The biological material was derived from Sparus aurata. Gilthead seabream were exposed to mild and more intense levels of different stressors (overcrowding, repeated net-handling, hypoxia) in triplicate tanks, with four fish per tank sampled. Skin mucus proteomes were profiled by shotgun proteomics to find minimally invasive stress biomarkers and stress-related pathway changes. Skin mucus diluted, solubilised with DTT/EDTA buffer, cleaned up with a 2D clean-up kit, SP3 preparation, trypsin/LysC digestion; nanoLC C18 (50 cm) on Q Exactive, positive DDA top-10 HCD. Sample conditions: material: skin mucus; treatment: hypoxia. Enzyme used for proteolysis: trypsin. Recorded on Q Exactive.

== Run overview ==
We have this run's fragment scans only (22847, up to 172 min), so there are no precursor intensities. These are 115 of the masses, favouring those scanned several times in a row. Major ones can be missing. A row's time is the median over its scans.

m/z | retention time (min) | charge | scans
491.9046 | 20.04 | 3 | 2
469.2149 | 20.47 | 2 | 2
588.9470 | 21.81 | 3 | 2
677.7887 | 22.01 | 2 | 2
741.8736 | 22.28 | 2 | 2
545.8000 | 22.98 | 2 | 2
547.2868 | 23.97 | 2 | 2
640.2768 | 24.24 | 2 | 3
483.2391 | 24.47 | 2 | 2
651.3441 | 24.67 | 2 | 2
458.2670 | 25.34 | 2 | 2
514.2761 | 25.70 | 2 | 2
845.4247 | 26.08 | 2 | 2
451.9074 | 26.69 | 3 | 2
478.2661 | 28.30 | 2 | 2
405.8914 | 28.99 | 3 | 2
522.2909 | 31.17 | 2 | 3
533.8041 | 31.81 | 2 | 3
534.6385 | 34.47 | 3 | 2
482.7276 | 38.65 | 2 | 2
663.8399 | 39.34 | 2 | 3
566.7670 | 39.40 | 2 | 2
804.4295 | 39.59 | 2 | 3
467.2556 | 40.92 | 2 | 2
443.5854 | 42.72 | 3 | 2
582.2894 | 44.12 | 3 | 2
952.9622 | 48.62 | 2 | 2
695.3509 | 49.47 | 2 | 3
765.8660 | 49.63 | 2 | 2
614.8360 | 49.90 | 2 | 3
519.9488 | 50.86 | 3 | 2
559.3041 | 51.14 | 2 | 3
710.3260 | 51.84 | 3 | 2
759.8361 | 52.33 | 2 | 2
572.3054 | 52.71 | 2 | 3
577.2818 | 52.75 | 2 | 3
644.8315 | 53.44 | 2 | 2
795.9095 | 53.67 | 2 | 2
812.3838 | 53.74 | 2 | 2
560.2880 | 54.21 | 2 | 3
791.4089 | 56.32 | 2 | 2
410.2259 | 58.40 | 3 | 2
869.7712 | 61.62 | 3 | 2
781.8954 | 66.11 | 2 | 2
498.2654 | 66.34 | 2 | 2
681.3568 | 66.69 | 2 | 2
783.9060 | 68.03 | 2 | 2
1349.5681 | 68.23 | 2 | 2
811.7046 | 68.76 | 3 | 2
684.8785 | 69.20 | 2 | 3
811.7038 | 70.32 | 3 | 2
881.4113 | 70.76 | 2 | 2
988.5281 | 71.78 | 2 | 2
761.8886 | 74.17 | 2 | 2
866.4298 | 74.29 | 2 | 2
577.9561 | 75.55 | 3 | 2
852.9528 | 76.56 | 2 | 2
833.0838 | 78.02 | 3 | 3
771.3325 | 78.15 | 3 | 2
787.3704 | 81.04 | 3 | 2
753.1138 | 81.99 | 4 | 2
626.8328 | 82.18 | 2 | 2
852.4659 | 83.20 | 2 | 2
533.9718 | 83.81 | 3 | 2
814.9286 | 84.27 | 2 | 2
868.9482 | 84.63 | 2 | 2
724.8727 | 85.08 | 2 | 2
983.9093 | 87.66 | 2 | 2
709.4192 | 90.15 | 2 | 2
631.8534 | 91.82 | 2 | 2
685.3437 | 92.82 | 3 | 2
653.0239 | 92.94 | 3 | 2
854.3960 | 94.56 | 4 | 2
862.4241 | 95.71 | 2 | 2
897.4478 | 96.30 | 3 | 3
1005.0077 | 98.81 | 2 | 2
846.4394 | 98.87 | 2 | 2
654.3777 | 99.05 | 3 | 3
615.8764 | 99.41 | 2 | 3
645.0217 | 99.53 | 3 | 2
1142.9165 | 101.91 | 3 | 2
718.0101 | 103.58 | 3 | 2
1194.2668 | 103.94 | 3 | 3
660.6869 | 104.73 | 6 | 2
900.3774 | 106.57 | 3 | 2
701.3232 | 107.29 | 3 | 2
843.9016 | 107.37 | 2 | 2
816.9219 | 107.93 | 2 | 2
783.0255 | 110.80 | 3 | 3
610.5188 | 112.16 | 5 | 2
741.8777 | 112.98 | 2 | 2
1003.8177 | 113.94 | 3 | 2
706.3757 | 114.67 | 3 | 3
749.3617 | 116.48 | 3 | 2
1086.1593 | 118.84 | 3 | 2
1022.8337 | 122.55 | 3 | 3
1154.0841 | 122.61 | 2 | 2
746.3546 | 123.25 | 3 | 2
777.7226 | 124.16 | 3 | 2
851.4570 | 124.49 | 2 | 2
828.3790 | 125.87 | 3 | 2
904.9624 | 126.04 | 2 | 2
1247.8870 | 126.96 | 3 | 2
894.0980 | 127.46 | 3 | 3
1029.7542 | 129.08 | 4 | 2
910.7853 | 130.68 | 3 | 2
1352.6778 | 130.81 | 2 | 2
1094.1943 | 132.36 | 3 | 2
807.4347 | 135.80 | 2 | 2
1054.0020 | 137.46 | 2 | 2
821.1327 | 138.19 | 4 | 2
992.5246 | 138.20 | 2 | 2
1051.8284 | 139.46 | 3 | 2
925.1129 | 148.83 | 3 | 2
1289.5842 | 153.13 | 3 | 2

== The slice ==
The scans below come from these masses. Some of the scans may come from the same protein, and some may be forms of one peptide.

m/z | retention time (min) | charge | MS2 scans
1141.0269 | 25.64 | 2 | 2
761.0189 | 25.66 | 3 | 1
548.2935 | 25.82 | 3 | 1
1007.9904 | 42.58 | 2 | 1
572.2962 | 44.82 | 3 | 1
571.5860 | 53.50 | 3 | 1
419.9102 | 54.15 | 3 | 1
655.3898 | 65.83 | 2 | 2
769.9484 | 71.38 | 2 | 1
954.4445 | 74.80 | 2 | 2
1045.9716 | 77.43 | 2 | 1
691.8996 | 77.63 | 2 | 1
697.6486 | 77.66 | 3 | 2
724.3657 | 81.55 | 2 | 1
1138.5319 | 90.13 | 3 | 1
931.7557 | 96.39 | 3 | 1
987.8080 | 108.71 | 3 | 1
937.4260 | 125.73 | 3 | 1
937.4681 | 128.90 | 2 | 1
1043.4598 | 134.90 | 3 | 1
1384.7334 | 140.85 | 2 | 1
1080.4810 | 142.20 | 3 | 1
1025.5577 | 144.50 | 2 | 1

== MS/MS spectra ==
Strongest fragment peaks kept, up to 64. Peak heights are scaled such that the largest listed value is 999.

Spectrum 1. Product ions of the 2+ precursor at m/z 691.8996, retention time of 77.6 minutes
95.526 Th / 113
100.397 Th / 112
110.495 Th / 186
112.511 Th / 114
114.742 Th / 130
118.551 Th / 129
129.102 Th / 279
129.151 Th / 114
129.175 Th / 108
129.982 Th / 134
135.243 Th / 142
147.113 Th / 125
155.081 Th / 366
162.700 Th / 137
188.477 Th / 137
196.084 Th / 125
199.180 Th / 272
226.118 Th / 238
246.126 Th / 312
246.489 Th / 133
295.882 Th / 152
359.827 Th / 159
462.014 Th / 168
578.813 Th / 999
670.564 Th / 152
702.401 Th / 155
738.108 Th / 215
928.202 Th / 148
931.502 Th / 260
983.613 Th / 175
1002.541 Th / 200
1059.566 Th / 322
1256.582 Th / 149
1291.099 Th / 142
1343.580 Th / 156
What each peak is: {"129.102": "y1-H2O", "147.113": "y1", "199.180": "a2", "226.118": "internal PGA", "578.813": "y12^2", "702.401": "y6", "931.502": "y9", "1002.541": "y10", "1059.566": "y11"}
Top hit: LIPGAGATEIELAK
Match confidence: high, 90%
From: T-complex protein 1 subunit theta (CCT8, A0A671WRU4)

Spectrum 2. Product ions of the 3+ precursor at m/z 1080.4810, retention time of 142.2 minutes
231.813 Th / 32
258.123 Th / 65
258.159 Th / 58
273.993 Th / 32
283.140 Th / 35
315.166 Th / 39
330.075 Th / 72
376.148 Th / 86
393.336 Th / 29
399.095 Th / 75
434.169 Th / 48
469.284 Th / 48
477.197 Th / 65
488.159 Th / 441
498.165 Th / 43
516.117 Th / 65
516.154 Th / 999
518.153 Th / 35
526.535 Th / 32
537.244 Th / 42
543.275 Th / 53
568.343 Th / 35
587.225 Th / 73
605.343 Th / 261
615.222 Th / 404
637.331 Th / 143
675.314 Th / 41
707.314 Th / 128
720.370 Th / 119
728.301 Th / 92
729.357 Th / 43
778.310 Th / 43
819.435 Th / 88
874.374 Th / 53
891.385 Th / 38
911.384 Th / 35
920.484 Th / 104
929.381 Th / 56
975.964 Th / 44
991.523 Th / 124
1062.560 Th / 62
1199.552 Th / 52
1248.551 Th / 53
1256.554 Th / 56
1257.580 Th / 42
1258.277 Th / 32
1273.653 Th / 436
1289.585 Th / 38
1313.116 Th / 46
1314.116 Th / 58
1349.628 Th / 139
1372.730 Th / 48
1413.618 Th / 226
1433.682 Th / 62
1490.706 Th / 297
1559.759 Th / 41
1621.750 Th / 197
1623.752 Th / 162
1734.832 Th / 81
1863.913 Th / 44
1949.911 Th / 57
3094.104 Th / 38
What each peak is: {"258.123": "internal AW", "283.140": "internal PNA", "315.166": "internal INS", "330.075": "b3", "434.169": "internal NSMT", "488.159": "a4", "516.154": "b4", "587.225": "a5", "605.343": "y5", "615.222": "b5", "637.331": "y12^2", "720.370": "y6", "728.301": "b6", "819.435": "y7", "920.484": "y8", "929.381": "b8", "991.523": "y9", "1062.560": "y10", "1199.552": "y23^2", "1273.653": "y12", "1313.116": "y25^2", "1433.682": "y13", "1490.706": "y14", "1621.750": "y15", "1734.832": "y16", "1949.911": "y19"}
Top hit: C(pyrocam)DAWVINSMTESGAIMGC(cam)PNAATVDGC(cam)LKK
Match confidence: moderate, 70%
From: Serotransferrin (Tf, F2YLA1), if the peptide is right

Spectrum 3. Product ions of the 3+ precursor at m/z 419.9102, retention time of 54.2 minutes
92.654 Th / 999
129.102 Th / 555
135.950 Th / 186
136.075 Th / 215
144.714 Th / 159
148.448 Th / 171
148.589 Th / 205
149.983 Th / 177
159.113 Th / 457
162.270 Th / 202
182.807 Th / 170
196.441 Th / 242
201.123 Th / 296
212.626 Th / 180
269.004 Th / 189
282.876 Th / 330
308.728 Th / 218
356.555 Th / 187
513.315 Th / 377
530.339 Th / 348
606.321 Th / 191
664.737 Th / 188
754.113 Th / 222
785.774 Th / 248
What each peak is: {"129.102": "b2^2", "530.339": "y5"}
Top hit: KKDQEVNGVLK
Match confidence: low, 60%
From: Structural maintenance of chromosomes protein (SMC2, A0A671YH47), if the peptide is right

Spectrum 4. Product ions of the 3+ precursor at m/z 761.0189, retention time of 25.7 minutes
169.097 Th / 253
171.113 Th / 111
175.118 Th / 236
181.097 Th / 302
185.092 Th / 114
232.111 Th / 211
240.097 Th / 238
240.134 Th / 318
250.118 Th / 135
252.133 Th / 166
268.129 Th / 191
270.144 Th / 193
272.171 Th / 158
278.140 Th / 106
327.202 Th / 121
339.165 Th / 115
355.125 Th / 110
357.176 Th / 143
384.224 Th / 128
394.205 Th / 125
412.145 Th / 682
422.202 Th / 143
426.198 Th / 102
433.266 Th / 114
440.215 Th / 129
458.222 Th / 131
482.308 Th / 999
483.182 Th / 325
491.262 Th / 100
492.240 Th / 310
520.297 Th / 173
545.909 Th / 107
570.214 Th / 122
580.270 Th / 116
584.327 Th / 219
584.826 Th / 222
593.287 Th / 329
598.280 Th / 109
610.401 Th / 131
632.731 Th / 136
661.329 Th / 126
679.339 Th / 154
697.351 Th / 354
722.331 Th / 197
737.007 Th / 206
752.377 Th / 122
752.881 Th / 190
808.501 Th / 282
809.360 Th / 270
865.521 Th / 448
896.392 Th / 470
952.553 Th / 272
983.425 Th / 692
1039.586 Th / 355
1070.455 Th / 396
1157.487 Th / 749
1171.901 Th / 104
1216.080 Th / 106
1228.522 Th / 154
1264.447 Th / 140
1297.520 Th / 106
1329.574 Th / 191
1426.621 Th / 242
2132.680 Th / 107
What each peak is: {"175.118": "y1", "240.134": "internal APA", "252.133": "internal TAP-H2O", "270.144": "internal TAP", "357.176": "internal APST", "426.198": "b5-H2O", "458.222": "internal PSTTA", "492.240": "y4", "593.287": "y5", "598.280": "b7-H2O", "722.331": "y6", "809.360": "y7", "896.392": "y8", "983.425": "y9", "1070.455": "y10", "1157.487": "y11", "1228.522": "y12", "1329.574": "y13", "1426.621": "y14"}
Top hit: SAPSTTAPAAPTASSSSSETSTER
Match confidence: very high, 98%
From: UV excision repair protein RAD23 (RAD23B, A0A671VE17)

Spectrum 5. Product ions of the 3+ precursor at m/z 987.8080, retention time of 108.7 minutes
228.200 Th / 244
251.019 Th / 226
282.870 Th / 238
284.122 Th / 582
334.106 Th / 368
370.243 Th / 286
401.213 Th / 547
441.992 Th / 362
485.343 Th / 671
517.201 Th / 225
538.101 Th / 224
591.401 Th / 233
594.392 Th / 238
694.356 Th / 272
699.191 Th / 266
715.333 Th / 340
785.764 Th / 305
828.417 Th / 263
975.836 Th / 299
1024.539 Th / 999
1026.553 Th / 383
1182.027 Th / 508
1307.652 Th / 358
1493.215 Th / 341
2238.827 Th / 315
What each peak is: {"284.122": "internal PAD", "334.106": "b3", "401.213": "y3", "715.333": "y7", "828.417": "y8", "1024.539": "y10", "1307.652": "y13"}
Top hit: MSDLLSIHRGMEPADPDAPVLAAGDPER picked at isotope +1
Match confidence: low, 60%
From: Uncharacterized oxidoreductase YjmC-like (LOC115587339, A0A671UD72), if the peptide is right

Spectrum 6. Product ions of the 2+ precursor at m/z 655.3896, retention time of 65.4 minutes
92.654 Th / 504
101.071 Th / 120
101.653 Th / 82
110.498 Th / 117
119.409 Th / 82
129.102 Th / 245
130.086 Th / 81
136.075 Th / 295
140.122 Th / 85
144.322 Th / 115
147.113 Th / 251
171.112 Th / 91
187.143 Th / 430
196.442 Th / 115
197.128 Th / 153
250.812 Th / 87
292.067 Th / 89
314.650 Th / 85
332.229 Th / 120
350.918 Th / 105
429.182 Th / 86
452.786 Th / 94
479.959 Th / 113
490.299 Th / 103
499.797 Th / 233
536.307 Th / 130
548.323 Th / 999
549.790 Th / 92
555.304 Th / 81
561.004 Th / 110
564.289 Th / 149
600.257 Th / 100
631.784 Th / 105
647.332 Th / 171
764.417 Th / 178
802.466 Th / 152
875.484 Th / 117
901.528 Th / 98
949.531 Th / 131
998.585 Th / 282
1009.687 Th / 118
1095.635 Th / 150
What each peak is: {"129.102": "y1-H2O", "130.086": "y1-NH3", "147.113": "y1", "187.143": "a2", "197.128": "b2-H2O", "332.229": "y3", "490.299": "b5-H2O", "499.797": "y9^2", "536.307": "internal PPVLE", "548.323": "y10^2", "802.466": "y7", "901.528": "y8", "998.585": "y9", "1095.635": "y10"}
Top hit: TLPPVLELDGKK
Match confidence: very high, 99%
From: Adenylyl cyclase-associated protein (CAP1, A0A671U7N5)

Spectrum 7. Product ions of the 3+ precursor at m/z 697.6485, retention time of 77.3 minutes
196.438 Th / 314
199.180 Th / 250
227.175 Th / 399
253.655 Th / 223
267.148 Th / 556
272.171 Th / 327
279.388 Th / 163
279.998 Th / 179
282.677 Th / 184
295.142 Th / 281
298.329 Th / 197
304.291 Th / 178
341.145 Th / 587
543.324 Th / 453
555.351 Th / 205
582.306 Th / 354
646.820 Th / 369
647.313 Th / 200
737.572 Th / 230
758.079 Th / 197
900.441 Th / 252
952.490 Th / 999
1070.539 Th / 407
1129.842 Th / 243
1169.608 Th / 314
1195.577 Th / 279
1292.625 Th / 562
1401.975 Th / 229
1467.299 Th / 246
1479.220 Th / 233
What each peak is: {"267.148": "a2", "295.142": "b2", "341.145": "internal PGAD", "582.306": "y4", "646.820": "y12^2", "952.490": "y8", "1195.577": "y11", "1292.625": "y12"}
Top hit: FFSEGC(cam)APGADPSSVFC(cam)KK
Match confidence: high, 90%
From: Serotransferrin (Tf, F2YLA1)

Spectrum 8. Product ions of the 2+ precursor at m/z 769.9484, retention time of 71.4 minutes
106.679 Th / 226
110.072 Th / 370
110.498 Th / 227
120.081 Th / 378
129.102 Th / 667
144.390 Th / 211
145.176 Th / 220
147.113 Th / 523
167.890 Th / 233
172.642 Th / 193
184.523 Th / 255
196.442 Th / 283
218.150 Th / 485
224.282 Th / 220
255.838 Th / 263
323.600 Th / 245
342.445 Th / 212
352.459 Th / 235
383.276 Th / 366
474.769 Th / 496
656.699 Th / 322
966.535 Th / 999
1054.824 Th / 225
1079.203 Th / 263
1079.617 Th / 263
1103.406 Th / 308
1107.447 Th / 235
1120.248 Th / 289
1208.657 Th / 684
What each peak is: {"129.102": "y1-H2O", "147.113": "y1", "218.150": "y2", "383.276": "b3", "474.769": "b10-H2O^2", "966.535": "b10", "1079.617": "b11", "1208.657": "b12"}
Top hit: RLIPGAGATEIELAK
Match confidence: high, 90%
From: T-complex protein 1 subunit theta (CCT8, A0A671WRU4)

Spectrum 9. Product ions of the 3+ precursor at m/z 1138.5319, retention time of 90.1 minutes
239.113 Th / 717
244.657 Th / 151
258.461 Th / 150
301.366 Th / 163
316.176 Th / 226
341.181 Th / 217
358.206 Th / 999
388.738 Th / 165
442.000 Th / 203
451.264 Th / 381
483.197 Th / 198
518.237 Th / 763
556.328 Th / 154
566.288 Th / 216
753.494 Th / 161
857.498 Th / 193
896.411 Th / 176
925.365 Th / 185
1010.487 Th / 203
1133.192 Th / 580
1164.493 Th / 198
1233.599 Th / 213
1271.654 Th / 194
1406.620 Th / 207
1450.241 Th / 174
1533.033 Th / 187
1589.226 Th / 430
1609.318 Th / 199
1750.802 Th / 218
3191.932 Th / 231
What each peak is: {"239.113": "b2", "341.181": "y3-NH3", "358.206": "y3", "451.264": "b4", "518.237": "y4", "566.288": "b5", "896.411": "b8", "1164.493": "b11-NH3", "1406.620": "b14"}
Top hit: HTIVDENSNGNGPAWASGVNKDDYQLIC(cam)PNK
Match confidence: high, 90%
From: Serotransferrin (Tf, F2YLA1)

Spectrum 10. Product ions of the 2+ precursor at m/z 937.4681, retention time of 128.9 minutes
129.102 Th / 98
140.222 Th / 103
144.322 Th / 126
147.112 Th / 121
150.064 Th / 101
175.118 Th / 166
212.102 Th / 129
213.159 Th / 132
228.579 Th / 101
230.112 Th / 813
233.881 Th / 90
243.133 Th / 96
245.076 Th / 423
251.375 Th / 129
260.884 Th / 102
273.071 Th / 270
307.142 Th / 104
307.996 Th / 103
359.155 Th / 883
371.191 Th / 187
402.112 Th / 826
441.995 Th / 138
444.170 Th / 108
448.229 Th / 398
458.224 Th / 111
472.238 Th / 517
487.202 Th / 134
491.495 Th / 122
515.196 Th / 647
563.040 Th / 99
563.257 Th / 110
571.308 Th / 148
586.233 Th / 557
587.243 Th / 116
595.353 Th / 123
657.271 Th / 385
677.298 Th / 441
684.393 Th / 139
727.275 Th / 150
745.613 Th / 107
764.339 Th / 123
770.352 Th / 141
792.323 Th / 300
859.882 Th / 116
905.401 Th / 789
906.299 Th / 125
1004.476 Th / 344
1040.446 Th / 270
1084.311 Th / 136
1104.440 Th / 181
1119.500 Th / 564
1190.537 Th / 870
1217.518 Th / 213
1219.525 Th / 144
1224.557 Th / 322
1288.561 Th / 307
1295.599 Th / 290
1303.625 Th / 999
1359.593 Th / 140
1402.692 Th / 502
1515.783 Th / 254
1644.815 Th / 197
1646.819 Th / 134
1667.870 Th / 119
What each peak is: {"175.118": "y1", "212.102": "b2-H2O", "213.159": "internal IV", "230.112": "b2", "243.133": "internal EI", "359.155": "b3", "371.191": "internal QEI", "448.229": "y3", "472.238": "b4", "563.257": "y4", "571.308": "b5", "677.298": "y5", "684.393": "b6", "792.323": "y6", "905.401": "y7", "1004.476": "y8", "1119.500": "y9", "1190.537": "y10", "1303.625": "y11", "1402.692": "y12", "1515.783": "y13", "1644.815": "y14"}
Top hit: TQEIVLADVIDNDSWR
Match confidence: very high, 99%
From: PurE domain-containing protein (PAICS, A0A671TYT7)

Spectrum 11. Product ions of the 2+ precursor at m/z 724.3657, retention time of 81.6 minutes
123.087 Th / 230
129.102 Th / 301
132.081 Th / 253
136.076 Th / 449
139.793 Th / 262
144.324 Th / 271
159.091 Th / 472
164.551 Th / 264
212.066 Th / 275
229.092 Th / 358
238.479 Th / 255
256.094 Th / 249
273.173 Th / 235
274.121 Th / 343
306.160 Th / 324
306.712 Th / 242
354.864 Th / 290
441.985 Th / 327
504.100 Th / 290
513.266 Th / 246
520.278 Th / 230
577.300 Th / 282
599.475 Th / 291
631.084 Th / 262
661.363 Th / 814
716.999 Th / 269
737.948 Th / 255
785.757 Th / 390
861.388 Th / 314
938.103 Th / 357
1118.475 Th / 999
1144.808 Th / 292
What each peak is: none made
Top hit: unidentified

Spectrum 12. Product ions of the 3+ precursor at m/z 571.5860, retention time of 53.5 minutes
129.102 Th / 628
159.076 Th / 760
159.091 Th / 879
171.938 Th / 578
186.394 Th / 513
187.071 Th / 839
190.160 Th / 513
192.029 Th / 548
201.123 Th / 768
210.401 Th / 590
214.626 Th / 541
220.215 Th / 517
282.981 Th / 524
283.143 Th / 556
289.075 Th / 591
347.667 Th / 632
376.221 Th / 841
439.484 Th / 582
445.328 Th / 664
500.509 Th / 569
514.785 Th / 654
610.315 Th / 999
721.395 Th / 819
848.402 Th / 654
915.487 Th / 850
What each peak is: {"129.102": "y1-H2O", "159.076": "a2", "187.071": "b2", "376.221": "y4", "610.315": "y6"}
Top hit: GEADAMAVDGGEAYTAGK
Match confidence: low, 60%
From: Serotransferrin (Tf, F2YLA1), if the peptide is right

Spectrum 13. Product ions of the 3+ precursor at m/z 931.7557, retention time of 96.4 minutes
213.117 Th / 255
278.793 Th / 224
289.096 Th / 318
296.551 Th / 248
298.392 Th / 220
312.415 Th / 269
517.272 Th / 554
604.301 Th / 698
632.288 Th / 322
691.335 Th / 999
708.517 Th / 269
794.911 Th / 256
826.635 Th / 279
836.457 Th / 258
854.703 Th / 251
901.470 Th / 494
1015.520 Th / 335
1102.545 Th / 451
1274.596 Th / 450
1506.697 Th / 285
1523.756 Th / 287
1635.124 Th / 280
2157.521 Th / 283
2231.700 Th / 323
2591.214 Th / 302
What each peak is: {"289.096": "internal C(cam)Q", "517.272": "y5", "604.301": "y6", "632.288": "b6", "691.335": "y7", "901.470": "y9", "1015.520": "y11", "1102.545": "y12", "1274.596": "y14"}
Top hit: MLC(cam)AGVLSGGVDAC(cam)QGDSGGPLSSPSGTR
Match confidence: high, 90%
From: Suppressor of tumorigenicity 14 protein homolog (st14a, A0A671XMG9)

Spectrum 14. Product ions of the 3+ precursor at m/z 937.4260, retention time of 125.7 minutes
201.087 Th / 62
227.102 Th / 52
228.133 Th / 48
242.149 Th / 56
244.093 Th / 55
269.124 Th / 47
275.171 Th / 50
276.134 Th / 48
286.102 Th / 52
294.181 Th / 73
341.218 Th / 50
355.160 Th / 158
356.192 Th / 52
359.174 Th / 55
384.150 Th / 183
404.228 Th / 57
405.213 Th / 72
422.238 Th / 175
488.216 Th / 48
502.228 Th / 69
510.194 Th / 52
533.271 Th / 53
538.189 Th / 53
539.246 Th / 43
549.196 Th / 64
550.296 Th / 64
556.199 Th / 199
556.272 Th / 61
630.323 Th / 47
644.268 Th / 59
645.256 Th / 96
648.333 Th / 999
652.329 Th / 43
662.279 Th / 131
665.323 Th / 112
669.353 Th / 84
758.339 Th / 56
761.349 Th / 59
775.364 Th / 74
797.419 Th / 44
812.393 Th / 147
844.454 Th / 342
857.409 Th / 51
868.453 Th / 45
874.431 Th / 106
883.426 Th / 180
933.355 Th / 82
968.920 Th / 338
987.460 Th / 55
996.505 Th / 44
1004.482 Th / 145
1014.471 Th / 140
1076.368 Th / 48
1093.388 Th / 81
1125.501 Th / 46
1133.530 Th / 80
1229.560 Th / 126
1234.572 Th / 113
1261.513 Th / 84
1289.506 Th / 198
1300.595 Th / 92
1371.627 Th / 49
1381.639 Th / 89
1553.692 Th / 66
What each peak is: {"227.102": "internal PE", "228.133": "internal NI", "269.124": "internal PGN", "276.134": "internal QF", "286.102": "b3-H2O", "294.181": "y2", "341.218": "internal NIL", "355.160": "internal PEQ", "359.174": "internal MNI", "384.150": "internal PGND", "404.228": "y3-H2O", "405.213": "y3-NH3", "422.238": "y3", "488.216": "internal EMNI", "502.228": "internal PEQF", "533.271": "y4-H2O", "549.196": "b5", "556.199": "internal PGNDGD", "630.323": "y5-H2O", "644.268": "b6-H2O", "645.256": "b6-NH3", "648.333": "y5", "662.279": "b6", "758.339": "b7-NH3", "775.364": "b7", "844.454": "y7", "857.409": "b8-NH3", "874.431": "b8", "968.920": "y17^2", "987.460": "y8-NH3", "1004.482": "y8", "1133.530": "y9", "1234.572": "y10", "1381.639": "y11", "1553.692": "y13"}
Top hit: SSEMNILVPGNDGDFTEC(cam)PVPEQFK
Match confidence: very high, 99%
From: Adenylyl cyclase-associated protein (CAP1, A0A671U7N5)

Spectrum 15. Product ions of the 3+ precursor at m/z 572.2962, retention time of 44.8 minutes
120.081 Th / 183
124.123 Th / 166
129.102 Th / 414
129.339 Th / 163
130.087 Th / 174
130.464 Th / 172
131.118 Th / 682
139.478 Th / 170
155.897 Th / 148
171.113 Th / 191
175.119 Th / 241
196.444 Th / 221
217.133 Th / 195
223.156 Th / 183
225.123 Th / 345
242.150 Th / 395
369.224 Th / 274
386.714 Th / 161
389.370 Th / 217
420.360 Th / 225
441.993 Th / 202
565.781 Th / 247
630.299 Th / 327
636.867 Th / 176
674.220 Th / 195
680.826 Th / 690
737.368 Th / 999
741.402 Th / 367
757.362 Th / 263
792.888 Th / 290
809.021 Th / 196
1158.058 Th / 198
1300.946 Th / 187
What each peak is: {"175.119": "y1", "225.123": "b2-NH3", "242.150": "b2", "565.781": "y9^2", "630.299": "y10^2", "680.826": "y11^2", "737.368": "y12^2", "757.362": "y6-NH3", "792.888": "y13-NH3^2"}
Top hit: LQLTEENLDRAQER
Match confidence: high, 90%
From: Tropomyosin alpha-3 chain-like (LOC115581997, A0A671UX99)

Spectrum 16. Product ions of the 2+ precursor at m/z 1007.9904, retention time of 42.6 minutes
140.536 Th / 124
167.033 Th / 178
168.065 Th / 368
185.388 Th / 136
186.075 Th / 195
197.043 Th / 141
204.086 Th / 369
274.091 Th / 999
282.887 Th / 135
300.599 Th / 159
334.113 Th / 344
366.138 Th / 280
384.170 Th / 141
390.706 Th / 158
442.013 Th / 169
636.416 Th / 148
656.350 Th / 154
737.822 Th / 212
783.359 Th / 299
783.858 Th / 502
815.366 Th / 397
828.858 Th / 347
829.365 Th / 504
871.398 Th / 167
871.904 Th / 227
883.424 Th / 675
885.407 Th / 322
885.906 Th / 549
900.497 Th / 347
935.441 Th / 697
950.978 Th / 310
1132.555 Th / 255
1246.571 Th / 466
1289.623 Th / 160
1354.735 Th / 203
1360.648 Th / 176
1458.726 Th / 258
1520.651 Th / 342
What each peak is: {"656.350": "y5", "828.858": "b14^2", "829.365": "b14^2 13C", "883.424": "b8", "885.407": "b15^2", "885.906": "b15^2 13C", "1132.555": "y9", "1360.648": "y11"}
Top hit: DNTRAPIDNYQAC(cam)HLVK
Match confidence: high, 90%
From: Serotransferrin (Tf, F2YLA1)

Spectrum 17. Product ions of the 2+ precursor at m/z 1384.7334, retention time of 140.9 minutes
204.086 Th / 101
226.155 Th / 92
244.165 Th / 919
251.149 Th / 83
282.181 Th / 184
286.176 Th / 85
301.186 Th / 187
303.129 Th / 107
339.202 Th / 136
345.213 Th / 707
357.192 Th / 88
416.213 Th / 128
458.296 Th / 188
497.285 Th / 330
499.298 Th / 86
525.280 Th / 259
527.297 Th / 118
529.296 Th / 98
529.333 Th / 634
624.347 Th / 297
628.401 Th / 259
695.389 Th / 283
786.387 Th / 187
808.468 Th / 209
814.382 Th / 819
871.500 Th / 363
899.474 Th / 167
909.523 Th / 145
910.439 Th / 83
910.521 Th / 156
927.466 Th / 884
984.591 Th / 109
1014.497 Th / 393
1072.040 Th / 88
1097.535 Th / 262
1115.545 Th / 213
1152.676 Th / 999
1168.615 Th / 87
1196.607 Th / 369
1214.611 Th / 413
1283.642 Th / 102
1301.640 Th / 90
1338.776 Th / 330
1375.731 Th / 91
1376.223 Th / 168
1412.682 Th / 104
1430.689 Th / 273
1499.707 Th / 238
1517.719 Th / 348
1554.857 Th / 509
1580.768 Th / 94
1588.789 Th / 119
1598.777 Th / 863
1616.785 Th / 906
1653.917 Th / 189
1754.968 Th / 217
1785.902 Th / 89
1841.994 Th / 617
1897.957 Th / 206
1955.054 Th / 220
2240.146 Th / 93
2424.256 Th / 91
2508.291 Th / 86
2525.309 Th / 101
What each peak is: {"226.155": "y2-H2O", "244.165": "y2", "251.149": "internal HL", "282.181": "internal PAL", "286.176": "internal AIT", "303.129": "b3", "339.202": "internal PALG", "345.213": "y3", "357.192": "internal LGW", "416.213": "b4", "458.296": "y4", "525.280": "internal PALGW", "529.333": "y5", "624.347": "internal PALGWV", "628.401": "y6", "786.387": "a7", "814.382": "b7", "871.500": "y8", "899.474": "a8", "910.439": "b8-NH3", "927.466": "b8", "984.591": "y9", "1014.497": "b9", "1097.535": "b10-H2O", "1115.545": "b10", "1152.676": "y11", "1168.615": "y22-NH3^2", "1196.607": "b11-H2O", "1214.611": "b11", "1283.642": "b12-H2O", "1301.640": "b12", "1338.776": "y13", "1375.731": "parent-H2O^2", "1376.223": "parent-NH3^2", "1412.682": "b13-H2O", "1430.689": "b13", "1499.707": "b14-H2O", "1517.719": "b14", "1554.857": "y15", "1588.789": "a15", "1598.777": "b15-H2O", "1616.785": "b15", "1653.917": "y16", "1754.968": "y17", "1841.994": "y18", "1897.957": "b18", "2240.146": "b21", "2424.256": "b23", "2508.291": "b24-NH3", "2525.309": "b24"}
Top hit: SSQLFNHLSTVSESVPALGWVAITPK
Match confidence: very high, 99%
From: Adenylyl cyclase-associated protein (CAP1, A0A671U7N5)

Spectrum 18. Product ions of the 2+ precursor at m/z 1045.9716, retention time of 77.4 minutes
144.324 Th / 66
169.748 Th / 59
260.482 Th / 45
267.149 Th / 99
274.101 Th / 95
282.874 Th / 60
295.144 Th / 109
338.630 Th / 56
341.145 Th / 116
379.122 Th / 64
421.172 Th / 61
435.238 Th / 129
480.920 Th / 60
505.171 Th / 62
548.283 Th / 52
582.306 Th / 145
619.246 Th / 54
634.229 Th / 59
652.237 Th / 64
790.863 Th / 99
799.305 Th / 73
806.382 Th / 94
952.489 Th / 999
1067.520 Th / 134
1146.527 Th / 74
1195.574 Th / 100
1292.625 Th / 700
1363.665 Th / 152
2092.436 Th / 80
Same neutral mass as scan 7, in a different charge state and at about the same time. The peaks in common include that scan's b2, y4, y8, y11 and y12.
What each peak is: {"267.149": "a2", "274.101": "internal SEG", "295.144": "b2", "341.145": "internal PGAD", "421.172": "internal FSEG", "435.238": "y3", "582.306": "y4", "790.863": "y15^2", "799.305": "b7", "952.489": "y8", "1067.520": "y9", "1195.574": "y11", "1292.625": "y12", "1363.665": "y13"}
Top hit: FFSEGC(cam)APGADPSSVFC(cam)KK
Match confidence: very high, 99%
From: Serotransferrin (Tf, F2YLA1)

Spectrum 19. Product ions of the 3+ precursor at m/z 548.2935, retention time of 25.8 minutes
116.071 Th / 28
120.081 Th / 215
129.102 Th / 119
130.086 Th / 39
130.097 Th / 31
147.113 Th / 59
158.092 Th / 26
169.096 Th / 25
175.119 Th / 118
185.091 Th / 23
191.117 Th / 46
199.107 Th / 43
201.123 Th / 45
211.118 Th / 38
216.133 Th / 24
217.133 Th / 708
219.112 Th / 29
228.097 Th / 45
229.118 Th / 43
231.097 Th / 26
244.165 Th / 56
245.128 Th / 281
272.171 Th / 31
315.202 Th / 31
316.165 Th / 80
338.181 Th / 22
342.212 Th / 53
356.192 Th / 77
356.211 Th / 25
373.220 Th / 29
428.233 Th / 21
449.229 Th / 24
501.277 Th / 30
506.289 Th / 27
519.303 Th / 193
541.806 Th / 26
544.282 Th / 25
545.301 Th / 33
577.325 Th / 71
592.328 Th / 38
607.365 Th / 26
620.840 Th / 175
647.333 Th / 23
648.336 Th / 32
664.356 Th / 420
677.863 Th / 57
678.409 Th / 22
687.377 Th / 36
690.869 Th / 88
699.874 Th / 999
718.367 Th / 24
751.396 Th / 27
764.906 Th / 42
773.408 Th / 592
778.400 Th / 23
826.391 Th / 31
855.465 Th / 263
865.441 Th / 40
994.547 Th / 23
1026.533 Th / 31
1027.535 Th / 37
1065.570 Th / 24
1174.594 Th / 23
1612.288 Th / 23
What each peak is: {"120.081": "immonium F", "158.092": "y1-NH3", "169.096": "internal PA", "175.119": "y1", "191.117": "internal FA-CO", "199.107": "internal TP", "217.133": "a2", "219.112": "internal FA", "245.128": "b2", "316.165": "b3", "356.192": "y3-NH3", "373.220": "y3", "428.233": "y9^2", "506.289": "y10^2", "541.806": "y11^2", "545.301": "y5", "577.325": "y12^2", "620.840": "y13^2", "664.356": "y14^2", "687.377": "y7", "690.869": "y15-H2O^2", "699.874": "y15^2", "773.408": "y16^2", "855.465": "y9", "994.547": "y10-NH3", "1027.535": "b11", "1065.570": "y11-NH3"}
Top hit: PFASSAARPAAAATPTR
Match confidence: very high, 99%
From: Adenylyl cyclase-associated protein (CAP1, A0A671U7N5)

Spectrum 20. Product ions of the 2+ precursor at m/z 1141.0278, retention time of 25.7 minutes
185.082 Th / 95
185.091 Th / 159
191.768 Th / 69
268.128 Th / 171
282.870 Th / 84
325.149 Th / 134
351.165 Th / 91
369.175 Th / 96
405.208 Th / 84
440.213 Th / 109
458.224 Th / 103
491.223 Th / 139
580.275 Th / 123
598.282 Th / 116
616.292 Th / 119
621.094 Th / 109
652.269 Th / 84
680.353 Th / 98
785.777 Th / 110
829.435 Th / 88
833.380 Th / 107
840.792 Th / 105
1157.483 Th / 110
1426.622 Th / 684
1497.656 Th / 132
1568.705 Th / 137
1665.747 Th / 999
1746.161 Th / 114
What each peak is: {"185.091": "internal PS", "325.149": "b4-H2O", "405.208": "y3", "458.224": "internal PSTTA", "598.282": "b7-H2O", "616.292": "b7", "833.380": "y17^2", "1157.483": "y11", "1426.622": "y14", "1497.656": "y15", "1568.705": "y16", "1665.747": "y17"}
Top hit: SAPSTTAPAAPTASSSSSETSTER
Match confidence: high, 90%
From: UV excision repair protein RAD23 (RAD23B, A0A671VE17)

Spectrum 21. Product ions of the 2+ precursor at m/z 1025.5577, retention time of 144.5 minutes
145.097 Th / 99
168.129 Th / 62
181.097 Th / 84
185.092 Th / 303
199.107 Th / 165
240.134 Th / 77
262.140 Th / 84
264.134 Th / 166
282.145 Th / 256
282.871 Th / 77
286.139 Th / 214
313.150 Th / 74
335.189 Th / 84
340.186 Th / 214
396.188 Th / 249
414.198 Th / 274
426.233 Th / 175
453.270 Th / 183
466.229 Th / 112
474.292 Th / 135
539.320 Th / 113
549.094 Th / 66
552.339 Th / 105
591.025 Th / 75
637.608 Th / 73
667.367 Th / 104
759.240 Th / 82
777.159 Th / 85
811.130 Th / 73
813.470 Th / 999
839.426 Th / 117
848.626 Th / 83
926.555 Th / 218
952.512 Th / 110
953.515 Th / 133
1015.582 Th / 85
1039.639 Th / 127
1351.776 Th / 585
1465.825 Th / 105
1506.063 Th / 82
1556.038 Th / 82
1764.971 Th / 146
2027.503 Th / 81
What each peak is: {"181.097": "internal TP-H2O", "185.092": "b2", "199.107": "internal TP", "262.140": "y2", "286.139": "b3", "313.150": "internal TNP", "340.186": "internal PLE", "414.198": "internal PTTN", "426.233": "internal PSQL", "453.270": "internal LPLE", "466.229": "b5-H2O", "474.292": "y4", "539.320": "internal PSQLL", "552.339": "internal PLELV", "667.367": "internal PLELVD", "813.470": "y7", "926.555": "y8", "1039.639": "y9", "1351.776": "y12", "1465.825": "y13", "1764.971": "y16"}
Top hit: (ac)-AATPTTNPSQLLPLELVDK
Match confidence: very high, 99%
From: U6 snRNA-associated Sm-like protein LSm5 (LSM5, A0A671YE74)

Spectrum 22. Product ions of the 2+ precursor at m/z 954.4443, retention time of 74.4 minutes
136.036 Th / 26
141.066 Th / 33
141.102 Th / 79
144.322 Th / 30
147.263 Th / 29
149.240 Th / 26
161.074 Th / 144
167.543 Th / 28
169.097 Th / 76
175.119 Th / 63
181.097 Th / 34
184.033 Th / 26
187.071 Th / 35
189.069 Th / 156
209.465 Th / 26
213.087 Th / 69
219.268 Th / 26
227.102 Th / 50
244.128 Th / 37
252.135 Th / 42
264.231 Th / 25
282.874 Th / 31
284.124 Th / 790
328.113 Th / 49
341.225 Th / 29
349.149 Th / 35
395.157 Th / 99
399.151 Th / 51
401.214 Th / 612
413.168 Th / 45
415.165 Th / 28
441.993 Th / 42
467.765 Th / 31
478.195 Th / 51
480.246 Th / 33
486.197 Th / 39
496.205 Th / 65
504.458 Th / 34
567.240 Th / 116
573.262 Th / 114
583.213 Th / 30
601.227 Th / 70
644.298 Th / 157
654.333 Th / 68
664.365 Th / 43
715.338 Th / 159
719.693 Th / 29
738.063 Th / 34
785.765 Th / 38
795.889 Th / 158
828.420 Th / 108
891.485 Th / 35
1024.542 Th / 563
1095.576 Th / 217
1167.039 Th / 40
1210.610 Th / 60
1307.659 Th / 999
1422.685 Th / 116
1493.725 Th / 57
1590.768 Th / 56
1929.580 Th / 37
What each peak is: {"141.102": "internal PA-CO", "161.074": "a2", "169.097": "internal PA", "175.119": "y1", "187.071": "internal AD", "189.069": "b2", "213.087": "internal DP", "227.102": "internal EP", "284.124": "internal PAD", "328.113": "internal DPD", "399.151": "internal ADPD", "401.214": "y3", "413.168": "internal EPAD", "415.165": "b4", "480.246": "internal PDAPV", "486.197": "b5", "496.205": "internal PADPD", "567.240": "internal PADPDA", "573.262": "y5", "583.213": "b6-H2O", "601.227": "b6", "644.298": "y6", "654.333": "y13^2", "715.338": "y7", "795.889": "y16^2", "828.420": "y8", "1024.542": "y10", "1095.576": "y11", "1210.610": "y12", "1307.659": "y13", "1422.685": "y14", "1493.725": "y15", "1590.768": "y16"}
Top hit: GMEPADPDAPVLAAGDPER
Match confidence: very high, 99%
From: Uncharacterized oxidoreductase YjmC-like (LOC115587339, A0A671UD72)

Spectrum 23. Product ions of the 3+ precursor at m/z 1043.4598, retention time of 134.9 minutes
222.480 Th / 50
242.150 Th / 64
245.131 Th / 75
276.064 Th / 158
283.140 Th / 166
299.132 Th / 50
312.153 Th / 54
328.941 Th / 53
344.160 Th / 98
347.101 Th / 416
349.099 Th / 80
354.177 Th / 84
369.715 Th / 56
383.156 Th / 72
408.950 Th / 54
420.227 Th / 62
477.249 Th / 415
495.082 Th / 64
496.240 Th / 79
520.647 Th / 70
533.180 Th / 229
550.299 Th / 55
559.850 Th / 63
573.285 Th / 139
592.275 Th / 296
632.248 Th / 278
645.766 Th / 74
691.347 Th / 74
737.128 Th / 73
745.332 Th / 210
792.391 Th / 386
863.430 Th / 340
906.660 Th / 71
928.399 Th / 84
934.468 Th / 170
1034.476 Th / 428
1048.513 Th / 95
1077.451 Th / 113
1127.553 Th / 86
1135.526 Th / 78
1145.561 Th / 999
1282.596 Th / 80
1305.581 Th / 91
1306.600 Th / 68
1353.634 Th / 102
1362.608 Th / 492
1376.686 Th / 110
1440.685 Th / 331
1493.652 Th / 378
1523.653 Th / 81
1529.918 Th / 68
What each peak is: {"242.150": "internal GAI", "245.131": "internal IM", "276.064": "b2", "283.140": "internal PNA", "347.101": "b3", "349.099": "internal MGC(cam)", "354.177": "internal PNAA", "420.227": "y3", "477.249": "y4", "533.180": "b4", "573.285": "y11^2", "592.275": "y5", "632.248": "b5", "691.347": "y6", "745.332": "b6", "792.391": "y7", "863.430": "y8", "928.399": "b8-H2O", "934.468": "y9", "1048.513": "y10", "1077.451": "b9", "1127.553": "y11-H2O", "1145.561": "y11", "1305.581": "y12", "1362.608": "y13", "1493.652": "y14"}
Top hit: C(cam)DAWVINSMTESGAIMGC(cam)PNAATVDGC(cam)LK
Match confidence: very high, 99%
From: Serotransferrin (Tf, F2YLA1)

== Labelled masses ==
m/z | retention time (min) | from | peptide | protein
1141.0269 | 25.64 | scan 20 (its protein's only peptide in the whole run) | SAPSTTAPAAPTASSSSSETSTER | RAD23B (rests on one peptide)
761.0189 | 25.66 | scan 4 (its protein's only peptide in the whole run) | SAPSTTAPAAPTASSSSSETSTER | RAD23B (rests on one peptide)
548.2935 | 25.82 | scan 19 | PFASSAARPAAAATPTR | CAP1
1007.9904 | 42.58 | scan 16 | DNTRAPIDNYQAC(cam)HLVK | Serotransferrin (F2YLA1)
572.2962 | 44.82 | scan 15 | LQLTEENLDRAQER | Tropomyosin alpha-3 chain-like (A0A671UX99)
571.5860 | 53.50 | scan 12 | GEADAMAVDGGEAYTAGK (uncertain) | Serotransferrin (F2YLA1), if the peptide is right
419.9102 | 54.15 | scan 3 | KKDQEVNGVLK (uncertain) | SMC2, if the peptide is right
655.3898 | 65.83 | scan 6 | TLPPVLELDGKK | CAP1
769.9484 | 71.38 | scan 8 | RLIPGAGATEIELAK | CCT8
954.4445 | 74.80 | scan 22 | GMEPADPDAPVLAAGDPER | Uncharacterized oxidoreductase YjmC-like (A0A671UD72)
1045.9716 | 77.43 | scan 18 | FFSEGC(cam)APGADPSSVFC(cam)KK | Serotransferrin (F2YLA1)
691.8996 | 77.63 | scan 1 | LIPGAGATEIELAK | CCT8
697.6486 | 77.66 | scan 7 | FFSEGC(cam)APGADPSSVFC(cam)KK | Serotransferrin (F2YLA1)
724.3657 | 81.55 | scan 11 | not assigned | -
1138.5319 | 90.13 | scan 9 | HTIVDENSNGNGPAWASGVNKDDYQLIC(cam)PNK | Serotransferrin (F2YLA1)
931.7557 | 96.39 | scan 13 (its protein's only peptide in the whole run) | MLC(cam)AGVLSGGVDAC(cam)QGDSGGPLSSPSGTR | st14a (rests on one peptide)
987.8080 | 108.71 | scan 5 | MSDLLSIHRGMEPADPDAPVLAAGDPER picked at isotope +1 (uncertain) | Uncharacterized oxidoreductase YjmC-like (A0A671UD72), if the peptide is right
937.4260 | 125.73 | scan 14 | SSEMNILVPGNDGDFTEC(cam)PVPEQFK | CAP1
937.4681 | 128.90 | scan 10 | TQEIVLADVIDNDSWR | PAICS
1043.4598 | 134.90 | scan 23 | C(cam)DAWVINSMTESGAIMGC(cam)PNAATVDGC(cam)LK | Serotransferrin (F2YLA1)
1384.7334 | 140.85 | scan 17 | SSQLFNHLSTVSESVPALGWVAITPK | CAP1
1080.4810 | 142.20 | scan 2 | C(pyrocam)DAWVINSMTESGAIMGC(cam)PNAATVDGC(cam)LKK (uncertain) | Serotransferrin (F2YLA1), if the peptide is right
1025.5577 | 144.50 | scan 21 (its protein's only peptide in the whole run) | (ac)-AATPTTNPSQLLPLELVDK | LSM5 (rests on one peptide)

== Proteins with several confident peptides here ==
- Scans 1 and 8: 2 peptides of T-complex protein 1 subunit theta (CCT8, A0A671WRU4). These scans cover residues 407-421 of its 557 residues.
- Scans 6, 14, 17 and 19: 4 peptides of Adenylyl cyclase-associated protein (CAP1, A0A671U7N5). These scans cover residues 124-149, 302-330 and 436-460 of its 477 residues.
- Scans 7, 9, 16, 18 and 23: 4 peptides of Serotransferrin (Tf, F2YLA1). These scans cover residues 236-252, 353-381, 481-499 and 543-573 of its 691 residues. Scans 2 and 12 may belong here too.